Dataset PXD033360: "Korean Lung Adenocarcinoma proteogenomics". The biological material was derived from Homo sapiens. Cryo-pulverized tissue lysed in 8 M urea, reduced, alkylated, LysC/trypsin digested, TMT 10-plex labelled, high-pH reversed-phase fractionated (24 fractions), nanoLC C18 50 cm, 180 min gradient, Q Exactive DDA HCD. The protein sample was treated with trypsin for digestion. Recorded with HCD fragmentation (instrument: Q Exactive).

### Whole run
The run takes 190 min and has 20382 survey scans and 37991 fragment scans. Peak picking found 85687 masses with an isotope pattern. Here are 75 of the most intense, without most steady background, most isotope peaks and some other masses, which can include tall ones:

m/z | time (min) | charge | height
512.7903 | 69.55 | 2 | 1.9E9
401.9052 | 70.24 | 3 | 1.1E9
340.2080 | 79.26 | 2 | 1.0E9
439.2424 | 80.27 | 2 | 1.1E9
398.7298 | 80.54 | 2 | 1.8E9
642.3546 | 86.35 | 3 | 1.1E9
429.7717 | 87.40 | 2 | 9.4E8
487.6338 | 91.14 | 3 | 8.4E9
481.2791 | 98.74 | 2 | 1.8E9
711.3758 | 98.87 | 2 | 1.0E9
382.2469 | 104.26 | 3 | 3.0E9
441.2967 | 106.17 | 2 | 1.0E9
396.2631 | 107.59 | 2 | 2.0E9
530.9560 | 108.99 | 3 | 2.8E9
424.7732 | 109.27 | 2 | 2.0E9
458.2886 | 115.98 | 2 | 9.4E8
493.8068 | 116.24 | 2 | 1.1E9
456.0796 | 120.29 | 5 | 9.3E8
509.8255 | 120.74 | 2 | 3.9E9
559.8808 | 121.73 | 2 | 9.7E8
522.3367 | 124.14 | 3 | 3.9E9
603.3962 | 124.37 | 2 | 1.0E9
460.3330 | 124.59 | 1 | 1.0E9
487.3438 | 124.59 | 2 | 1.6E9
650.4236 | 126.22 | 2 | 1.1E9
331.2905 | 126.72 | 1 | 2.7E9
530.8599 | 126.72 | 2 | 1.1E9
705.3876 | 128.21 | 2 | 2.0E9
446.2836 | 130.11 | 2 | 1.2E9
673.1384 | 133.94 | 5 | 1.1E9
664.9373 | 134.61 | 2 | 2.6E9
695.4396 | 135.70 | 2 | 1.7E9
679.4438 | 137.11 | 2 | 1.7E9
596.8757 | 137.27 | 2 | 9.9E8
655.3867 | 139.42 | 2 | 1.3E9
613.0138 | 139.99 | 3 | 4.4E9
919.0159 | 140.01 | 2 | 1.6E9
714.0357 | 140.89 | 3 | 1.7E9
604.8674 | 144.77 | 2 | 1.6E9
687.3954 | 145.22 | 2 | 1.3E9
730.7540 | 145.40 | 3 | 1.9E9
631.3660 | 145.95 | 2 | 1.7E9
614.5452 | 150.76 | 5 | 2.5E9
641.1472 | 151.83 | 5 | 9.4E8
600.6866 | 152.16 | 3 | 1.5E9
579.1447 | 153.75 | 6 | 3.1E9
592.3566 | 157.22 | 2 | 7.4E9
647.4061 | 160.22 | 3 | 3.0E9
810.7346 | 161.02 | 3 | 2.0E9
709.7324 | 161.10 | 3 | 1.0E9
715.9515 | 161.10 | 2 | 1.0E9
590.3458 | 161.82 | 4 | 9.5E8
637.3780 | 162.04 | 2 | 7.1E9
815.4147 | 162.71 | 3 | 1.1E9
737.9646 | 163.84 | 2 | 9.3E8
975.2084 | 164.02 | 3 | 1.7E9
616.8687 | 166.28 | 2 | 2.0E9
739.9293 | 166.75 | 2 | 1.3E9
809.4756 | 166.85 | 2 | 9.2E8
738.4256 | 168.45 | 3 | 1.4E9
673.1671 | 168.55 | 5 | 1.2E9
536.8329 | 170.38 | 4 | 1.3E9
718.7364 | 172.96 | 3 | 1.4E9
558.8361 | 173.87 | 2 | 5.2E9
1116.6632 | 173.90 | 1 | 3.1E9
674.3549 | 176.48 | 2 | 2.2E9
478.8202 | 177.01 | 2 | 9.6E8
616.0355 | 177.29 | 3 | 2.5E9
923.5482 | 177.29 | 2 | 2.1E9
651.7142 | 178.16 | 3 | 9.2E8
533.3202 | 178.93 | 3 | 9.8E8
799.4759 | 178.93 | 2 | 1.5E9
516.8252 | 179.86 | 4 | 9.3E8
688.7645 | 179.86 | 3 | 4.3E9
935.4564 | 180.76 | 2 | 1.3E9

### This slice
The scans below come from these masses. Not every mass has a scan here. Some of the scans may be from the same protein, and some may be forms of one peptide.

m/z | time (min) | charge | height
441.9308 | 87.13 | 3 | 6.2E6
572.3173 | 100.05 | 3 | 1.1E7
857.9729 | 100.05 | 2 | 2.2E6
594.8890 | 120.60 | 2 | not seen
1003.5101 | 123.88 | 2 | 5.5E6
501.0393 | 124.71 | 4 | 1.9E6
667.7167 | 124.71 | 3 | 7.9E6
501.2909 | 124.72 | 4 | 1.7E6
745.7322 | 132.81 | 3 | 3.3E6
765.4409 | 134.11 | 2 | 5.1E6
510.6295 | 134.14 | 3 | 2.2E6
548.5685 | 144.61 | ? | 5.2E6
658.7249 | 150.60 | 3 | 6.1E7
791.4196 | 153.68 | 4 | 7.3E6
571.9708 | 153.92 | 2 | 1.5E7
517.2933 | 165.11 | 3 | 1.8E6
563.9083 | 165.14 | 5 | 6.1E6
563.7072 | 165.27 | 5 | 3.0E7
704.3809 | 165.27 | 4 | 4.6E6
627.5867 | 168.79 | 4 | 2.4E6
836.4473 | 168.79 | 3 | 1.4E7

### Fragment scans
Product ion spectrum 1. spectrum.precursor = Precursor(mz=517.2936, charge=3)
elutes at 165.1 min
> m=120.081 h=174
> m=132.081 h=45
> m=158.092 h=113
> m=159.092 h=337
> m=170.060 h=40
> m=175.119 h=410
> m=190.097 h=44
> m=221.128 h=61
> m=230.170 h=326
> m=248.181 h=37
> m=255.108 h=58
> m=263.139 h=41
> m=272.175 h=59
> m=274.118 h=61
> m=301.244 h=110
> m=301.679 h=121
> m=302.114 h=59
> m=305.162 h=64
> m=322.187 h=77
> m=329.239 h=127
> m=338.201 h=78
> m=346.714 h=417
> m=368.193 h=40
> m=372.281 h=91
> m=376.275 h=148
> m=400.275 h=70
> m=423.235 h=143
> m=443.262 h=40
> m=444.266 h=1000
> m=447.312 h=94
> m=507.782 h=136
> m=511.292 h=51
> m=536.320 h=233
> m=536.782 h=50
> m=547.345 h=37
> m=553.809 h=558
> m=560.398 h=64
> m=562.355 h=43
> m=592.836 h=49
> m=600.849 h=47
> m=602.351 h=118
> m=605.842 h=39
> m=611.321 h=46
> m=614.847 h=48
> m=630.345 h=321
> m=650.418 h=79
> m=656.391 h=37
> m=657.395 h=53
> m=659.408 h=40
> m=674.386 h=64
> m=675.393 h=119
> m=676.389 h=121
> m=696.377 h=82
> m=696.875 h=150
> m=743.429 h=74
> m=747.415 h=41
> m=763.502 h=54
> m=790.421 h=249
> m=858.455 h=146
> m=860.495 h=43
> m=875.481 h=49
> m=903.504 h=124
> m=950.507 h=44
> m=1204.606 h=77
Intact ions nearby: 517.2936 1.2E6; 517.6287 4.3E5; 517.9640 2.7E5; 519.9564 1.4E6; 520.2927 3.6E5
Matches:
1. [TMT6plex]-VDWLDRLTFR - 99%
Source protein: Phosphatidylinositol 3-kinase catalytic subunit type 3 (PIK3C3, Q8NEB9)
Matched peaks:
444.266 → b2
553.809 → y8^2
346.714 → y5^2
175.119 → y1
159.092 → imm. W
230.170 → cleaved tag
630.345 → b3
790.421 → y6-NH3
536.320 → y4
120.081 → imm. F
858.455 → b5
423.235 → y3
507.782 → b6^2
329.239 → b1
903.504 → y7-NH3
675.393 → y5-NH3
602.351 → a3
158.092 → y1-NH3
301.244 → a1
338.201 → y5-NH3^2
1204.606 → y9-NH3
322.187 → y2
743.429 → b4
305.162 → y2-NH3
274.118 → int. DW-CO
302.114 → int. DW
511.292 → parent-H2O^3
614.847 → b8^2
611.321 → y9^2
605.842 → b8-H2O^2

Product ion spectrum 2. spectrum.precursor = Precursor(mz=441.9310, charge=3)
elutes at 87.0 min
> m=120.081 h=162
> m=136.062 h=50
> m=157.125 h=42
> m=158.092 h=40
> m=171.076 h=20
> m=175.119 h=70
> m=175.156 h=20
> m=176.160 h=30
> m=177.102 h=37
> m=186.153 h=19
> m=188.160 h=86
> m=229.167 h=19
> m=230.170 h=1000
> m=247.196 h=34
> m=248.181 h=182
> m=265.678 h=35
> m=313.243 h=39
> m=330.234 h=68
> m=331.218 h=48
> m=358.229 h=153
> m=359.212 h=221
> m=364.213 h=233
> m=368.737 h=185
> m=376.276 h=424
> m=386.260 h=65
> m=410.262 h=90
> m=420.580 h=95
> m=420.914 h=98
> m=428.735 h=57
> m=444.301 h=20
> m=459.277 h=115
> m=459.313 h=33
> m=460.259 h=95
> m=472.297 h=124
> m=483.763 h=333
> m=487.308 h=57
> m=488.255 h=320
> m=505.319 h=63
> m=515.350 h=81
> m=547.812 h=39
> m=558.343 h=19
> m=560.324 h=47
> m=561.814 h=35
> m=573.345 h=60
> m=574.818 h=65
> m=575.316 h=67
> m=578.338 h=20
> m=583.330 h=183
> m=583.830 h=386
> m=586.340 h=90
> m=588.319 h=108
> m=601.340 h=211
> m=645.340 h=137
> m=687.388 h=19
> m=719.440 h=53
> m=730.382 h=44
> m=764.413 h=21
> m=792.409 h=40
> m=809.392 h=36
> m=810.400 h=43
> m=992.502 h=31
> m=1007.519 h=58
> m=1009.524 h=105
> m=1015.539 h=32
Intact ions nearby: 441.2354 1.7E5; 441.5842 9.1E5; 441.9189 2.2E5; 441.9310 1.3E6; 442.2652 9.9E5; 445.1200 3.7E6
Matches:
1. [TMT6plex]-QTEGFRK[TMT6plex] - 98%
Source protein: Arf-GAP with dual PH domain-containing protein 1 (ADAP1, O75689)
Matched peaks:
230.170 → cleaved tag
376.276 → y1
368.737 → y4^2
120.081 → imm. F
358.229 → b1
645.340 → b4
459.277 → b2
588.319 → b3
515.350 → y2-NH3
330.234 → a1
719.440 → y4-NH3
560.324 → a3
792.409 → b5
764.413 → a5

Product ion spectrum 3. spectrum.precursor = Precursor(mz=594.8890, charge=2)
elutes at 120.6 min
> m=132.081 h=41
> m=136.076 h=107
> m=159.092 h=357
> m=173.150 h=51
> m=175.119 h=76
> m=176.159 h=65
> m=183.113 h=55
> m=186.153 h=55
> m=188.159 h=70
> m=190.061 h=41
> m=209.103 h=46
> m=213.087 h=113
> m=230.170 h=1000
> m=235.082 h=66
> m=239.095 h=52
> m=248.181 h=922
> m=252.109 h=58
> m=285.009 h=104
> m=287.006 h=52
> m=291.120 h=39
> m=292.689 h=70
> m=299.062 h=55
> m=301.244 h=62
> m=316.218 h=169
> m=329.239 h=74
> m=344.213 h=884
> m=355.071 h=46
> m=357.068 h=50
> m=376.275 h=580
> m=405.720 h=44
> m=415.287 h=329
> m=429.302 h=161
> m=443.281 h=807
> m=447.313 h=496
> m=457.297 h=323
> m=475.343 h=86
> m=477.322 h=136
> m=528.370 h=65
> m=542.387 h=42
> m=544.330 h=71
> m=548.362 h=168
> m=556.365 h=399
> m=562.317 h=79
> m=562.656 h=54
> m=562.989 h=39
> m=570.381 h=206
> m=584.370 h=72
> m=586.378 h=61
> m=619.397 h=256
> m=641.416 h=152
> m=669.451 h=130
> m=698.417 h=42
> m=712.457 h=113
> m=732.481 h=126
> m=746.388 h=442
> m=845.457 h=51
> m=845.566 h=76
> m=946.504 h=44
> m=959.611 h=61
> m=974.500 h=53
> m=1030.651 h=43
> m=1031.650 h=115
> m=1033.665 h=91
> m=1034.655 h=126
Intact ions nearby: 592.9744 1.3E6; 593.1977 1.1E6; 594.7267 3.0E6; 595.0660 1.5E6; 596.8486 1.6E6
Matches:
1. [TMT6plex]-NLIAATK[TMT6plex] - 99%
Source protein: Rho GTPase-activating protein 10 (ARHGAP10, A1A4S6)
Matched peaks:
230.170 → cleaved tag
344.213 → b1
376.275 → y1
457.297 → b2
619.397 → y4
570.381 → b3
316.218 → a1
548.362 → y3
429.302 → a2
641.416 → b4
477.322 → y2
732.481 → y5
712.457 → b5
845.566 → y6
586.378 → parent-NH3^2
542.387 → a3

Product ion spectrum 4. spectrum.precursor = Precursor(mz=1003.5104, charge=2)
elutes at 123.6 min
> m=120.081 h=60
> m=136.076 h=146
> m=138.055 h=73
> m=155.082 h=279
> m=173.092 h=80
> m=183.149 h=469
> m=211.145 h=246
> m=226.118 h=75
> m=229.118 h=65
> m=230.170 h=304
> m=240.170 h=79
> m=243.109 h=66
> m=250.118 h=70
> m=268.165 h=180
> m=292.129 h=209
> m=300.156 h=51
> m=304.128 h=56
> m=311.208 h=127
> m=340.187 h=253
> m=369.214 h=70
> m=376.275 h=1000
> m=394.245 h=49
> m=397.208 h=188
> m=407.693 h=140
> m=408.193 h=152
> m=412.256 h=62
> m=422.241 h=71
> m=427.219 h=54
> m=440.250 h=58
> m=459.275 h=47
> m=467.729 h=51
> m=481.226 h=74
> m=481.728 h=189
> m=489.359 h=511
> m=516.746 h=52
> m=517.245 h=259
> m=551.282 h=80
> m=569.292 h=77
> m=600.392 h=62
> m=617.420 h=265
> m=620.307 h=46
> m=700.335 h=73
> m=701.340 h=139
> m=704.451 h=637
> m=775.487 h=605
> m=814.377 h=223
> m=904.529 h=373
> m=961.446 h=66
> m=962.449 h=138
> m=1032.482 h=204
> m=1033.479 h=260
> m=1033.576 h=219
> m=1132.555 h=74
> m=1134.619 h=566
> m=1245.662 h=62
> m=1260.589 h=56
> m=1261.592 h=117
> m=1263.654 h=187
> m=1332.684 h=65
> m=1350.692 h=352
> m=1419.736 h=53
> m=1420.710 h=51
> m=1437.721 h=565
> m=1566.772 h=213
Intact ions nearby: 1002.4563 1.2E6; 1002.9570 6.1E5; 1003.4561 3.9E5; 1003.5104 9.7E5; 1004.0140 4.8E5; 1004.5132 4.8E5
Matches:
1. TAGPLESSETEEASQLK[TMT6plex] - 99%
Source protein: Ribosome-binding protein 1 (RRBP1, Q9P2E9)
Matched peaks:
376.275 → y1
704.451 → y4
775.487 → y5
1134.619 → y8
1437.721 → y11
489.359 → y2
183.149 → int. PL-CO
904.529 → y6
1350.692 → y10
230.170 → cleaved tag
155.082 → b2-H2O
617.420 → y3
340.187 → int. PLE
211.145 → int. PL
1033.576 → y7
1566.772 → y12
397.208 → int. GPLE
1263.654 → y9
268.165 → int. GPL
173.092 → b2
551.282 → b6-H2O
569.292 → b6
226.118 → int. AGP
422.241 → b5-H2O
1332.684 → y10-H2O
412.256 → a5
1245.662 → y9-H2O
600.392 → y3-NH3
440.250 → b5
427.219 → int. PLES
1420.710 → y11-NH3

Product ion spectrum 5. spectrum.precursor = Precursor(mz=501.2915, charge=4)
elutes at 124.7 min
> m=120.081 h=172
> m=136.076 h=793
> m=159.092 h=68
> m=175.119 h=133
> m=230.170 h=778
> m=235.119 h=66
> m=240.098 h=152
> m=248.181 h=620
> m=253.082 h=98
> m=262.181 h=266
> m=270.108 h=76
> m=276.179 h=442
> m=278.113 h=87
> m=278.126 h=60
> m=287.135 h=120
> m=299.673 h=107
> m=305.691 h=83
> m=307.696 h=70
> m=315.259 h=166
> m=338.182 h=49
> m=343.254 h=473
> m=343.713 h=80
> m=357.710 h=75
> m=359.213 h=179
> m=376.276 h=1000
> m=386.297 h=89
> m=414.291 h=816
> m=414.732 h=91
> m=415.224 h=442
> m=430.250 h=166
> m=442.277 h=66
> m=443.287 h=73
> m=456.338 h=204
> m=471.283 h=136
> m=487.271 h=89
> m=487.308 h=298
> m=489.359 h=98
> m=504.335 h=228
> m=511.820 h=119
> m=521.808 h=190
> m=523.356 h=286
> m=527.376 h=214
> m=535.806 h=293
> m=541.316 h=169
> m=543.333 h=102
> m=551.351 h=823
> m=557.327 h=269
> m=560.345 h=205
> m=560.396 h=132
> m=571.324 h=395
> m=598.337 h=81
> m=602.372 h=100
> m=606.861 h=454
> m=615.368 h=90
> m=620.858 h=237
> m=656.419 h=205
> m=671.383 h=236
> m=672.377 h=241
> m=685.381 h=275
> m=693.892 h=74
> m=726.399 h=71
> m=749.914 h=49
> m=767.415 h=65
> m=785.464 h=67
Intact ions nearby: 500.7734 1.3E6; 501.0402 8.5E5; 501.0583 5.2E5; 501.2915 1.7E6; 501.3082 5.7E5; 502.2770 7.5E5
Matches:
1. [TMT6plex]-EAIELREAVEQQK[TMT6plex] with an M+1 precursor - 99%
Source protein: Ribosome-binding protein 1 (RRBP1, Q9P2E9)
Matched peaks:
376.276 → y1
230.170 → cleaved tag
571.324 → b8^2
487.308 → y2-NH3
535.806 → b7^2
685.381 → b10^2
672.377 → b4
620.858 → b9^2
504.335 → y2
359.213 → b1
430.250 → b2
471.283 → b6^2
543.333 → b3
615.368 → y3-NH3
785.464 → b5

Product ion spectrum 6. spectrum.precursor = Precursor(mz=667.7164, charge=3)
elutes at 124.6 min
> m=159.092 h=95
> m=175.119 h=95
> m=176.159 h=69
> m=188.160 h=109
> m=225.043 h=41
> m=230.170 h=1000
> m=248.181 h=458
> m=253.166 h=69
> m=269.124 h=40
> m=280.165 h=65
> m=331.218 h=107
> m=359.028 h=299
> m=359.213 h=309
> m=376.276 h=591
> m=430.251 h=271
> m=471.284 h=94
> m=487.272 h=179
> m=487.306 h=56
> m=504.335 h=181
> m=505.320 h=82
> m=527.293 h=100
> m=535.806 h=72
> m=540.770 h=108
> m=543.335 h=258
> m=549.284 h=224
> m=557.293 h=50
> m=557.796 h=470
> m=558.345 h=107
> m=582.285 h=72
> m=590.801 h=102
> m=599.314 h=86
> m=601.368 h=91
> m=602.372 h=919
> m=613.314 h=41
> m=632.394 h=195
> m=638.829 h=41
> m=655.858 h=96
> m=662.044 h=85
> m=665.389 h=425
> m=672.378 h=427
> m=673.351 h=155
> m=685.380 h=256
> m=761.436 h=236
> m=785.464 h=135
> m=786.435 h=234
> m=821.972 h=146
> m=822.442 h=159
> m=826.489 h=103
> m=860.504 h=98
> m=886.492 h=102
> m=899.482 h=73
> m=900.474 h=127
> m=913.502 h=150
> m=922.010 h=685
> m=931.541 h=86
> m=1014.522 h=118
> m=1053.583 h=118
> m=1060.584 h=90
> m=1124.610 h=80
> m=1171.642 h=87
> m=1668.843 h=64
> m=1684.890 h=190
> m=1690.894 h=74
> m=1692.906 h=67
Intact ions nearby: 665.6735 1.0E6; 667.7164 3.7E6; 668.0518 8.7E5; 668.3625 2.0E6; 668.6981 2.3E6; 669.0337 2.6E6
Matches:
1. [TMT6plex]-EAIELREAVEQQK[TMT6plex] - 99%
Source protein: Ribosome-binding protein 1 (RRBP1, Q9P2E9)
Matched peaks:
230.170 → cleaved tag
376.276 → y1
672.378 → b4
665.389 → y9^2
359.213 → b1
430.251 → b2
543.335 → b3
685.380 → b10^2
761.436 → y4
632.394 → y3
504.335 → y2
821.972 → y12^2
785.464 → b5
1053.583 → b7-NH3
331.218 → a1
527.293 → b7-NH3^2
860.504 → y5
471.284 → b6^2
1060.584 → y7
931.541 → y6
662.044 → parent-NH3^3
1124.610 → b8-NH3
535.806 → b7^2
487.306 → y2-NH3

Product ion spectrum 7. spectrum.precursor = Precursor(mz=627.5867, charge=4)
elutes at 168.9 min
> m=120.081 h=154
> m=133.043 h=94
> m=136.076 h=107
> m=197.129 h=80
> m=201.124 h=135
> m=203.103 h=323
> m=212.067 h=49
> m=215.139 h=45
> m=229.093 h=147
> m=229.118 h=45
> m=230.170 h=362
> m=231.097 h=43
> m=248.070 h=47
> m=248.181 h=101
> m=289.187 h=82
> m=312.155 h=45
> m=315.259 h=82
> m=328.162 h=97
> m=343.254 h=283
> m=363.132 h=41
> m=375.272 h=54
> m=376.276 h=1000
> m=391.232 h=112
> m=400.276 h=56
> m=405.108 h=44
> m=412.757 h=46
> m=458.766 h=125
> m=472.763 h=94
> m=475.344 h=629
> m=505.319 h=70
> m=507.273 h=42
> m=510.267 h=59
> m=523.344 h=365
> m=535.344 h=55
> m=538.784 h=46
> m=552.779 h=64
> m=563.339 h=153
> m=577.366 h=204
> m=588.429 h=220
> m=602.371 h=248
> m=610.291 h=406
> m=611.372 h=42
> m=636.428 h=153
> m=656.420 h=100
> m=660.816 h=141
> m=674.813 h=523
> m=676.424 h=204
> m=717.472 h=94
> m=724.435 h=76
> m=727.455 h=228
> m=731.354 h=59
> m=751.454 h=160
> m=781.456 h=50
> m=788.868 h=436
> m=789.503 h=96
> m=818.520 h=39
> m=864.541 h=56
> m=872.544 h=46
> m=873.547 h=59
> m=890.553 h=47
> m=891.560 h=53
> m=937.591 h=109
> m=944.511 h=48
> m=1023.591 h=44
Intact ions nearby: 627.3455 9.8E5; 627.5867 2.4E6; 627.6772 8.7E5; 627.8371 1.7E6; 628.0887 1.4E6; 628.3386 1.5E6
Matches:
1. [TMT6plex]-IPHFGYC[Carbamidomethyl]DEIDLTELVK[TMT6plex] - 99%
Source protein: Lipoamide acyltransferase component of branched-chain alpha-keto acid dehydrogenase complex, mitochondrial (DBT, P11182)
Matched peaks:
376.276 → y1
475.344 → y2
674.813 → b9^2
788.868 → b11^2
610.291 → b8^2
230.170 → cleaved tag
203.103 → int. TE-CO
343.254 → b1
588.429 → y3
577.366 → b3
120.081 → imm. F
201.124 → int. ID-CO
391.232 → b5^2
136.076 → imm. Y
472.763 → b6^2
717.472 → y4
133.043 → imm. C(cam)
315.259 → a1
289.187 → b3^2
197.129 → int. LT-H2O
724.435 → b4
552.779 → b7^2
731.354 → b10^2
781.456 → b5
944.511 → b6
215.139 → int. LT
229.118 → int. ID
405.108 → int. C[Carbamidomethyl]DE
231.097 → int. TE
818.520 → y5

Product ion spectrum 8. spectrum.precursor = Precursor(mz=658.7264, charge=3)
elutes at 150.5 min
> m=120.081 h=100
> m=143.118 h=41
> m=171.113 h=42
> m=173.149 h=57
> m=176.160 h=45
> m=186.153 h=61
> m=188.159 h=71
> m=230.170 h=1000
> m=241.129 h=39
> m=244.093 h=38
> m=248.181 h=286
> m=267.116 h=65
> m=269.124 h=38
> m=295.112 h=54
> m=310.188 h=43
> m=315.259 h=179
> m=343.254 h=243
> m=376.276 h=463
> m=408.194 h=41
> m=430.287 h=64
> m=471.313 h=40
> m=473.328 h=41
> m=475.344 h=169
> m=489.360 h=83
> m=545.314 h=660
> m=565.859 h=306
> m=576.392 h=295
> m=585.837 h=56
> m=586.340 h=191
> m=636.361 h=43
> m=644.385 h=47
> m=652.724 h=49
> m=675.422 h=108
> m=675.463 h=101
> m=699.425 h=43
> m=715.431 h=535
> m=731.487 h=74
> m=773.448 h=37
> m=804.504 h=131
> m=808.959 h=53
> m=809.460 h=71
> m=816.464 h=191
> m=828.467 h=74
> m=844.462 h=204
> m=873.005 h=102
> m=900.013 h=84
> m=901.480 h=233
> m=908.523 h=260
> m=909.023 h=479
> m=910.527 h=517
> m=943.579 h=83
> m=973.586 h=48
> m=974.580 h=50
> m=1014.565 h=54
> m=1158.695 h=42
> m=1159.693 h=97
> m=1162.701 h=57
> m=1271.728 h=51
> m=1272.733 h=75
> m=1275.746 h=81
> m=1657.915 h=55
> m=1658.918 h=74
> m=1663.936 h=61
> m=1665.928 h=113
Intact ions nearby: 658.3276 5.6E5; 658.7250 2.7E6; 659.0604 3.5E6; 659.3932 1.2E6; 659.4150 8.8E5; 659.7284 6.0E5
Matches:
1. [TMT6plex]-LSDIGEGIREVTVK[TMT6plex] - 99%
Source protein: Lipoamide acyltransferase component of branched-chain alpha-keto acid dehydrogenase complex, mitochondrial (DBT, P11182)
Matched peaks:
230.170 → cleaved tag
545.314 → b3
376.276 → y1
565.859 → y8^2
576.392 → y3
343.254 → b1
901.480 → b7
844.462 → b6
816.464 → y13^2
315.259 → a1
475.344 → y2
804.504 → y5
675.463 → y4
943.579 → y6-NH3
430.287 → b2
585.837 → b9^2
1014.565 → b8
652.724 → parent-H2O^3
171.113 → int. IG
143.118 → int. IG-CO
244.093 → int. GEG

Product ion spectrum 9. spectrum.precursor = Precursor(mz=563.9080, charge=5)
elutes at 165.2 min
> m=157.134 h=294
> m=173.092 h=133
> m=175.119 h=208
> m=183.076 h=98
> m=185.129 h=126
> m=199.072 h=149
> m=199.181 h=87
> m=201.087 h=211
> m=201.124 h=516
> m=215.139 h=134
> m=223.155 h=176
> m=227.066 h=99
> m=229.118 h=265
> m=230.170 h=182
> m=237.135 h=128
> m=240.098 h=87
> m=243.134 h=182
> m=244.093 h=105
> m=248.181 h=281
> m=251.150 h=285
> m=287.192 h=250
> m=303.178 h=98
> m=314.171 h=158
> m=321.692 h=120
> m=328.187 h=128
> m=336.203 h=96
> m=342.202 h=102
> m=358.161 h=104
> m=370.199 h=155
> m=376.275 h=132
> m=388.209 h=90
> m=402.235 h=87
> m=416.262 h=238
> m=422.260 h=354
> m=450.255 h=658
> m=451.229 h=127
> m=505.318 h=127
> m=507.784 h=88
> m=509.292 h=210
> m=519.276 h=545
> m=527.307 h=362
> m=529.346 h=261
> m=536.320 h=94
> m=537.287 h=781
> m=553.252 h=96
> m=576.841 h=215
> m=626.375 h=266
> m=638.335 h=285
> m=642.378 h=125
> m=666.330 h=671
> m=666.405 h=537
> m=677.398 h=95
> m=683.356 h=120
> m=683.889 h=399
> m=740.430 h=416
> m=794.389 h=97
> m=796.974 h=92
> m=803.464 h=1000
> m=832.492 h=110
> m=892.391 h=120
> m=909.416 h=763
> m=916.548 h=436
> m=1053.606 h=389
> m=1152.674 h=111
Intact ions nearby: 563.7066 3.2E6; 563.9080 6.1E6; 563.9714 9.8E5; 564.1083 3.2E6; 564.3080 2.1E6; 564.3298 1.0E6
Matches:
1. [TMT6plex]-GYSEQDLEAILDVVHLHHILQR with an M+1 precursor - 99%
Source protein: ATP-binding cassette sub-family D member 1 (ABCD1, P33897)
Matched peaks:
803.464 → y6
537.287 → b3
909.416 → b6
666.330 → b4
450.255 → b2
519.276 → b3-H2O
666.405 → y5
201.124 → int. DL-CO
916.548 → y7
740.430 → y12^2
683.889 → y11^2
1053.606 → y8
527.307 → y8^2
422.260 → a2
157.134 → int. AI-CO
638.335 → a4
251.150 → int. HL
626.375 → y10^2
229.118 → int. DL
529.346 → y4
287.192 → b1
416.262 → y3
576.841 → y9^2
201.087 → int. EA
509.292 → a3
175.119 → y1
230.170 → cleaved tag
243.134 → int. LE
223.155 → int. HL-CO
314.171 → int. LEA
215.139 → int. LE-CO
173.092 → int. EA-CO
328.187 → int. LDV
237.135 → int. VH
451.229 → int. DVVH
185.129 → int. AI
892.391 → b6-NH3
1152.674 → y9
832.492 → y14^2
244.093 → int. QD
358.161 → int. DLE
342.202 → int. ILD
183.076 → int. EA-H2O
303.178 → y2
794.389 → b5
336.203 → int. VVH
796.974 → y13^2
388.209 → int. HLH
402.235 → y6^2

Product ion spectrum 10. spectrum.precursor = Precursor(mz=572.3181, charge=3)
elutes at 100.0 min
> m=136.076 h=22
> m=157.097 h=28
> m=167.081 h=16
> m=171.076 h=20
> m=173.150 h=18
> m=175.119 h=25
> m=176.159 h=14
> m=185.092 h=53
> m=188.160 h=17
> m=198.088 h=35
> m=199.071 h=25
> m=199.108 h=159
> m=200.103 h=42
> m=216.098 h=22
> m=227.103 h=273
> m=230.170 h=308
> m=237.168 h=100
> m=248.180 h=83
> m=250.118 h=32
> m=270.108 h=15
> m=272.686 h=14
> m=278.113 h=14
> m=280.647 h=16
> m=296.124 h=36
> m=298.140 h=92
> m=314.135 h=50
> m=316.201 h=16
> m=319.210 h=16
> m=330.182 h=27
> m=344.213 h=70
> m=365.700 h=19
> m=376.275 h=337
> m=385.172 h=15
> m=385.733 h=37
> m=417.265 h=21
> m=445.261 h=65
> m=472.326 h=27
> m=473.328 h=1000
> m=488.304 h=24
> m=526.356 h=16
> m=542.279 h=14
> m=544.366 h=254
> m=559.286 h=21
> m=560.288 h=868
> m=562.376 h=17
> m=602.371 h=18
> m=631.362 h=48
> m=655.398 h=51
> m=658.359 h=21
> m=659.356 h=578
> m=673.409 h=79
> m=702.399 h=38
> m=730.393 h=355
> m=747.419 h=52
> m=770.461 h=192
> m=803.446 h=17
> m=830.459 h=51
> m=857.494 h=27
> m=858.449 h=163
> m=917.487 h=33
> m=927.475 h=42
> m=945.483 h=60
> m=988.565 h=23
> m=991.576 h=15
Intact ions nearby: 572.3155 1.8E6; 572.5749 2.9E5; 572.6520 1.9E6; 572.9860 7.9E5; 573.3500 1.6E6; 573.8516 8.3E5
Matches:
1. [TMT6plex]-NTDVAQSPEAPK[TMT6plex] - 99%
Source protein: Ribosome-binding protein 1 (RRBP1, Q9P2E9)
Matched peaks:
473.328 → y2
560.288 → b3
659.356 → b4
730.393 → b5
376.275 → y1
230.170 → cleaved tag
227.103 → int. PE
544.366 → y3
770.461 → y5
858.449 → b6
199.108 → int. PE-CO
237.168 → y2^2
298.140 → int. PEA
673.409 → y4
344.213 → b1
445.261 → b2
945.483 → b7
185.092 → int. SP
655.398 → y4-H2O
830.459 → a6
314.135 → int. SPE
631.362 → a4
200.103 → int. AQ
927.475 → b7-H2O
702.399 → a5
385.733 → y5^2
296.124 → int. SPE-H2O
198.088 → int. QS-H2O
917.487 → a7
157.097 → int. SP-CO
857.494 → y6
216.098 → int. QS
417.265 → a2
526.356 → y3-H2O
167.081 → int. SP-H2O
385.172 → int. SPEA
272.686 → y3^2
542.279 → b3-H2O

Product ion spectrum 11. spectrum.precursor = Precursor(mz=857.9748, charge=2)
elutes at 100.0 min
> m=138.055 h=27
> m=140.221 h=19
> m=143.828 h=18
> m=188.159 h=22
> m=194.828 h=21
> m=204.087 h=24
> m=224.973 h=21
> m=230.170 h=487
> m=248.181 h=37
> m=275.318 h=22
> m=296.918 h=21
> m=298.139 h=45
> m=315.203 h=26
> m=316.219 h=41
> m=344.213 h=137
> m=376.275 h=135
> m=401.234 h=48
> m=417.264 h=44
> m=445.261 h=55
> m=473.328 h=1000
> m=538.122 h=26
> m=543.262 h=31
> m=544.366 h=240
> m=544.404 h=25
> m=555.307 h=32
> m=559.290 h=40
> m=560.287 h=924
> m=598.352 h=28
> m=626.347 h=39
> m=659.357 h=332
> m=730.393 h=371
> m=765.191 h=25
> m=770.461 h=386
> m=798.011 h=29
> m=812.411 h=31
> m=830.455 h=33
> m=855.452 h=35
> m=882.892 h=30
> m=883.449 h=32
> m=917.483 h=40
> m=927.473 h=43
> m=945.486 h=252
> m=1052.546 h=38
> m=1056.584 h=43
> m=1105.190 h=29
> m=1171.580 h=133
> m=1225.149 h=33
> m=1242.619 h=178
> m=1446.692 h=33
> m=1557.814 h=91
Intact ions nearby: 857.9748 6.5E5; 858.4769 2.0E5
The same neutral mass as scan 10, at another charge and at about the same time. The peaks in common include scan 10's b3, b4, b5, b7, y1, y2, y3 and y5.
Matches:
1. [TMT6plex]-NTDVAQSPEAPK[TMT6plex] - 99%
Source protein: Ribosome-binding protein 1 (RRBP1, Q9P2E9)
Matched peaks:
473.328 → y2
560.287 → b3
230.170 → cleaved tag
770.461 → y5
730.393 → b5
659.357 → b4
945.486 → b7
544.366 → y3
1242.619 → b10
344.213 → b1
376.275 → y1
1171.580 → b9
445.261 → b2
298.139 → int. PEA
417.264 → a2
927.473 → b7-H2O
1056.584 → y8
316.219 → a1
917.483 → a7
543.262 → b3-NH3

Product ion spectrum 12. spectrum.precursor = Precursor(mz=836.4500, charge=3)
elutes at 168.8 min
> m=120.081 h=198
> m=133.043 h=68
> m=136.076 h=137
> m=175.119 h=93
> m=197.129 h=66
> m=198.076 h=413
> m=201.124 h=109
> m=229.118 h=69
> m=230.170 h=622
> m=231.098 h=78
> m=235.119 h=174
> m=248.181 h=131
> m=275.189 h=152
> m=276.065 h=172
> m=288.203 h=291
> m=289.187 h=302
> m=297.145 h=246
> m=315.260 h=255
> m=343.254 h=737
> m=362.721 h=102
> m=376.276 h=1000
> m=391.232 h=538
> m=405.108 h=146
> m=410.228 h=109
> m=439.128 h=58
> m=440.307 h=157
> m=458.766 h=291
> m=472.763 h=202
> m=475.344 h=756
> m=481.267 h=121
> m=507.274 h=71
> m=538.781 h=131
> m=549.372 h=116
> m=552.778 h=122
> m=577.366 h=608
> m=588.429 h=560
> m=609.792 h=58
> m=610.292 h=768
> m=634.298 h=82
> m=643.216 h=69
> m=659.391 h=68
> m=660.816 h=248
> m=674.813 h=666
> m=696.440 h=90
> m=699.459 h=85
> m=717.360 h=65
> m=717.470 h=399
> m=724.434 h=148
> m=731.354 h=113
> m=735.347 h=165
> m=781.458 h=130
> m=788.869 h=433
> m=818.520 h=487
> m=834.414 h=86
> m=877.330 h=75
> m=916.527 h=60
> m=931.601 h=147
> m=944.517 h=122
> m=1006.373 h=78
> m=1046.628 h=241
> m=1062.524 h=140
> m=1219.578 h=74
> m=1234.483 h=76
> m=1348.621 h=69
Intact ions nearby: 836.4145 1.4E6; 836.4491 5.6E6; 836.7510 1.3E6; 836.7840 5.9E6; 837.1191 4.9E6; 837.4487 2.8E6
Same neutral mass as scan 7, in a different charge state and at about the same time. The peaks in common include that scan's b9^2, b10^2, b11^2, y1, y2, y3, y4 and y5.
Matches:
1. [TMT6plex]-IPHFGYC[Carbamidomethyl]DEIDLTELVK[TMT6plex] - 99%
Source protein: Lipoamide acyltransferase component of branched-chain alpha-keto acid dehydrogenase complex, mitochondrial (DBT, P11182)
Matched peaks:
376.276 → y1
610.292 → b8^2
475.344 → y2
343.254 → b1
674.813 → b9^2
230.170 → cleaved tag
577.366 → b3
588.429 → y3
391.232 → b5^2
818.520 → y5
788.869 → b11^2
717.470 → y4
289.187 → b3^2
315.260 → a1
1046.628 → y7
472.763 → b6^2
120.081 → imm. F
235.119 → int. PH
276.065 → int. C[Carbamidomethyl]D
440.307 → b2
724.434 → b4
931.601 → y6
405.108 → int. C[Carbamidomethyl]DE
136.076 → imm. Y
781.458 → b5
552.778 → b7^2
944.517 → b6
549.372 → a3
731.354 → b10^2
201.124 → int. ID-CO
362.721 → b4^2
696.440 → a4
699.459 → y4-H2O
231.098 → int. TE
1219.578 → b8
229.118 → int. ID
1348.621 → b9
133.043 → imm. C(cam)
916.527 → a6
439.128 → int. YC[Carbamidomethyl]D

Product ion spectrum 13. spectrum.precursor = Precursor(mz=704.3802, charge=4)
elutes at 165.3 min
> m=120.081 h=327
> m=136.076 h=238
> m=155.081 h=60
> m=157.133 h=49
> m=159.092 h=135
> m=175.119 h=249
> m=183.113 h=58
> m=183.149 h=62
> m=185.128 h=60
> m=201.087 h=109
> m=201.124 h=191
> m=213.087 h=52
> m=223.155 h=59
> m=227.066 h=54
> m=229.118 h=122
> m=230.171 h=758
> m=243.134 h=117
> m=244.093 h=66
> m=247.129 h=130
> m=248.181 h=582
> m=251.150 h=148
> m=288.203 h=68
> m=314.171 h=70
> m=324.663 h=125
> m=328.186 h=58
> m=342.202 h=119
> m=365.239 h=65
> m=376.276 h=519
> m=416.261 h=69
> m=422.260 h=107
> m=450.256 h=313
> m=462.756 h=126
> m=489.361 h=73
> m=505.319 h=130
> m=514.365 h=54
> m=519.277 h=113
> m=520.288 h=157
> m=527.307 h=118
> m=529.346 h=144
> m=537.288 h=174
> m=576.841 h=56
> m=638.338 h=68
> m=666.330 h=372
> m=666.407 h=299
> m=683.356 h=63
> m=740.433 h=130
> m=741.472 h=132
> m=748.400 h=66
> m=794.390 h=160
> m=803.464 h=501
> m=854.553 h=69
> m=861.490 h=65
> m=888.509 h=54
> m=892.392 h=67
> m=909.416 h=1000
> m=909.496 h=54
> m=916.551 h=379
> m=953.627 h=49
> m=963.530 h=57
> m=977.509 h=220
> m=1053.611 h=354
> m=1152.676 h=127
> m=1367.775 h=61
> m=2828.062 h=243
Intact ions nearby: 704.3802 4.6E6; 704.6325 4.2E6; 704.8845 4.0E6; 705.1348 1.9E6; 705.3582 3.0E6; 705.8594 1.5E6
Matches:
1. [TMT6plex]-GYSEQDLEAILDVVHLHHILQR - 98%
Source protein: ATP-binding cassette sub-family D member 1 (ABCD1, P33897)
Matched peaks:
909.416 → b6
230.171 → cleaved tag
803.464 → y6
916.551 → y7
666.330 → b4
1053.611 → y8
450.256 → b2
666.407 → y5
175.119 → y1
136.076 → imm. Y
201.124 → int. DL-CO
537.288 → b3
794.390 → b5
251.150 → int. HL
529.346 → y4
740.433 → y12^2
1152.676 → y9
229.118 → int. DL
342.202 → int. ILD
527.307 → y8^2
243.134 → int. LE
519.277 → b3-H2O
201.087 → int. EA
422.260 → a2
314.171 → int. LEA
416.261 → y3
638.338 → a4
892.392 → b6-NH3
244.093 → int. QD
185.128 → int. AI
223.155 → int. HL-CO
328.186 → int. LDV
576.841 → y9^2
888.509 → y15-NH3^2
157.133 → int. AI-CO

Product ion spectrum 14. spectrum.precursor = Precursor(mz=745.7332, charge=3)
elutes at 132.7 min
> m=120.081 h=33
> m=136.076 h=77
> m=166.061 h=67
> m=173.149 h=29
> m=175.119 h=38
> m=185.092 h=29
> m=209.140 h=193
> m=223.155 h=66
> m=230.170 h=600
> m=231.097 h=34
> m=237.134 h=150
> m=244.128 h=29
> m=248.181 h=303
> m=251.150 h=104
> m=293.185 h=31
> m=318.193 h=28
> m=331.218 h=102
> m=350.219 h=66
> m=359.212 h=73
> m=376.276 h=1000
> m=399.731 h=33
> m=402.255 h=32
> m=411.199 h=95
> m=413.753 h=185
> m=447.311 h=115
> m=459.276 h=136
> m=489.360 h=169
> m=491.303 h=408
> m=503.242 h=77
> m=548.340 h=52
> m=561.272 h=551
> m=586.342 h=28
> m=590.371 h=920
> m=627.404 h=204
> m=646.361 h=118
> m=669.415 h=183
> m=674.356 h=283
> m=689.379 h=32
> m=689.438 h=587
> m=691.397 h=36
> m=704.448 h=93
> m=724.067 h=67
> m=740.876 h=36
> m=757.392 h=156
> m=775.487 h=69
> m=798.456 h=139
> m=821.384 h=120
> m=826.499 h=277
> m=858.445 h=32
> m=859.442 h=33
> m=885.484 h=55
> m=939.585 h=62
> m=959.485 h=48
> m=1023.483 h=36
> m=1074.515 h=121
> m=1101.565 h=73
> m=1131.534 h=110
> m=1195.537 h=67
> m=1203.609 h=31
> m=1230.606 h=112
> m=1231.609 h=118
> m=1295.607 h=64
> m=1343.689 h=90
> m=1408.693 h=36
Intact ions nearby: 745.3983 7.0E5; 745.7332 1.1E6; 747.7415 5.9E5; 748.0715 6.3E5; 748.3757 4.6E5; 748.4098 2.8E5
Compared with scan 4, the neutral mass is about 229.17 Da heavier. The peaks in common include that scan's y1, y2, y4 and y5. Shifted by that mass: that scan's b2 to 402.255, b5 to 669.415, b6 to 798.456.
Matches:
1. [TMT6plex]-TAGPLESSETEEASQLK[TMT6plex] - 99%
Source protein: Ribosome-binding protein 1 (RRBP1, Q9P2E9)
Matched peaks:
376.276 → y1
230.170 → cleaved tag
669.415 → b5
489.360 → y2
798.456 → b6
459.276 → b3
331.218 → b1
704.448 → y4
1101.565 → b9
775.487 → y5
885.484 → b7
402.255 → b2

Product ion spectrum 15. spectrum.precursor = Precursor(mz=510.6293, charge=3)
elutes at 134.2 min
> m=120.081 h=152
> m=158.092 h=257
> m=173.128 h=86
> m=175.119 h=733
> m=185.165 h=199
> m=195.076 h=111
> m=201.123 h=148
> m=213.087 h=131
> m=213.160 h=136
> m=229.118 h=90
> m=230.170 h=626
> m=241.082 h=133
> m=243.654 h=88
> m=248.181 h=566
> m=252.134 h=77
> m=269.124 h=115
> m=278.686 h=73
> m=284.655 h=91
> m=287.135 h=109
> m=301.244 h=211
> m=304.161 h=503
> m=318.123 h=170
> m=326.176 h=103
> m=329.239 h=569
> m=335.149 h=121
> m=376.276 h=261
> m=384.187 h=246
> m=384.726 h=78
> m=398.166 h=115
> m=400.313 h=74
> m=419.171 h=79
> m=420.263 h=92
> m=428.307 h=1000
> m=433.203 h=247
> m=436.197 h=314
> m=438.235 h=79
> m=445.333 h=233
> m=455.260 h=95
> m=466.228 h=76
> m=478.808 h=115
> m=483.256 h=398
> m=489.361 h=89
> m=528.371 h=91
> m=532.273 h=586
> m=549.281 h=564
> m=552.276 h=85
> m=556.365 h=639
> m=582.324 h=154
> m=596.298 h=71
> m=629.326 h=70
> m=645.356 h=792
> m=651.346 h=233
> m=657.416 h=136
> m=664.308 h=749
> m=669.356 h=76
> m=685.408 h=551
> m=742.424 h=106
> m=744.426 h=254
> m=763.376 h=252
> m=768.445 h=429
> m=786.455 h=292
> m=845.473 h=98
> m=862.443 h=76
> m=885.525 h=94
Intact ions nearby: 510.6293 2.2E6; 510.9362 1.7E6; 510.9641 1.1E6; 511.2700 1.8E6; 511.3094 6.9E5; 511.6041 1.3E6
Matches:
1. [TMT6plex]-VVQETVLVEER - 99%
Source protein: Band 4.1-like protein 3 (EPB41L3, Q9Y2J2)
Matched peaks:
428.307 → b2
645.356 → y5
175.119 → y1
556.365 → b3
230.170 → cleaved tag
532.273 → y4
329.239 → b1
685.408 → b4
304.161 → y2
768.445 → b5-H2O
786.455 → b5
158.092 → y1-NH3
744.426 → y6
433.203 → y3
301.244 → a1
185.165 → int. VL-CO
201.123 → int. TV
657.416 → a4
213.160 → int. VL
287.135 → y2-NH3
845.473 → y7
885.525 → b6
528.371 → a3
229.118 → int. VE
173.128 → int. TV-CO
400.313 → a2

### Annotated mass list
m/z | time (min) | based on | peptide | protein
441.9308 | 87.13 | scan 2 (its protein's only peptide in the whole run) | [TMT6plex]-QTEGFRK[TMT6plex] | ADAP1 (rests on one peptide)
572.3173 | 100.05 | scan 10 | [TMT6plex]-NTDVAQSPEAPK[TMT6plex] | RRBP1
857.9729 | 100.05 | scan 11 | [TMT6plex]-NTDVAQSPEAPK[TMT6plex] | RRBP1
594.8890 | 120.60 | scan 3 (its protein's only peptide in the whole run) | [TMT6plex]-NLIAATK[TMT6plex] | ARHGAP10 (rests on one peptide)
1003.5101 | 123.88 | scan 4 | TAGPLESSETEEASQLK[TMT6plex] | RRBP1
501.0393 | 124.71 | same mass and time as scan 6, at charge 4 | [TMT6plex]-EAIELREAVEQQK[TMT6plex] | RRBP1
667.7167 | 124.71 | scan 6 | [TMT6plex]-EAIELREAVEQQK[TMT6plex] | RRBP1
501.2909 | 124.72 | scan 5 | [TMT6plex]-EAIELREAVEQQK[TMT6plex] with an M+1 precursor | RRBP1
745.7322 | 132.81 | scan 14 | [TMT6plex]-TAGPLESSETEEASQLK[TMT6plex] | RRBP1
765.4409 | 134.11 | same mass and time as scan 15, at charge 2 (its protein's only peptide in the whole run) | [TMT6plex]-VVQETVLVEER | EPB41L3 (rests on one peptide)
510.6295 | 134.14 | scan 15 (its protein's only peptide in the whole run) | [TMT6plex]-VVQETVLVEER | EPB41L3 (rests on one peptide)
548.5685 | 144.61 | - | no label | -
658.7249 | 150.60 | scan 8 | [TMT6plex]-LSDIGEGIREVTVK[TMT6plex] | DBT
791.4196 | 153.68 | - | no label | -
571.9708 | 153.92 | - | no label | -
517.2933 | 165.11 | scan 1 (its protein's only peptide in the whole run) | [TMT6plex]-VDWLDRLTFR | PIK3C3 (rests on one peptide)
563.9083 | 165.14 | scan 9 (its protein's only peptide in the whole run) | [TMT6plex]-GYSEQDLEAILDVVHLHHILQR with an M+1 precursor | ABCD1 (rests on one peptide)
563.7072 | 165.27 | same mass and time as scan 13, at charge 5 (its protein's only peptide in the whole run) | [TMT6plex]-GYSEQDLEAILDVVHLHHILQR | ABCD1 (rests on one peptide)
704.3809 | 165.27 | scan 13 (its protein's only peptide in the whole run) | [TMT6plex]-GYSEQDLEAILDVVHLHHILQR | ABCD1 (rests on one peptide)
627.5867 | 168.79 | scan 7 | [TMT6plex]-IPHFGYC[Carbamidomethyl]DEIDLTELVK[TMT6plex] | DBT
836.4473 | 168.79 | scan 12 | [TMT6plex]-IPHFGYC[Carbamidomethyl]DEIDLTELVK[TMT6plex] | DBT

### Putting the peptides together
- Scans 4, 5, 6, 10, 11 and 14: 3 peptides of Ribosome-binding protein 1 (RRBP1, Q9P2E9). These scans cover residues 609-620, 1002-1014 and 1334-1350 of its 1410 residues.
- Scans 7, 8 and 12: 2 peptides of Lipoamide acyltransferase component of branched-chain alpha-keto acid dehydrogenase complex, mitochondrial (DBT, P11182). These scans cover residues 69-82 and 273-289 of its 482 residues.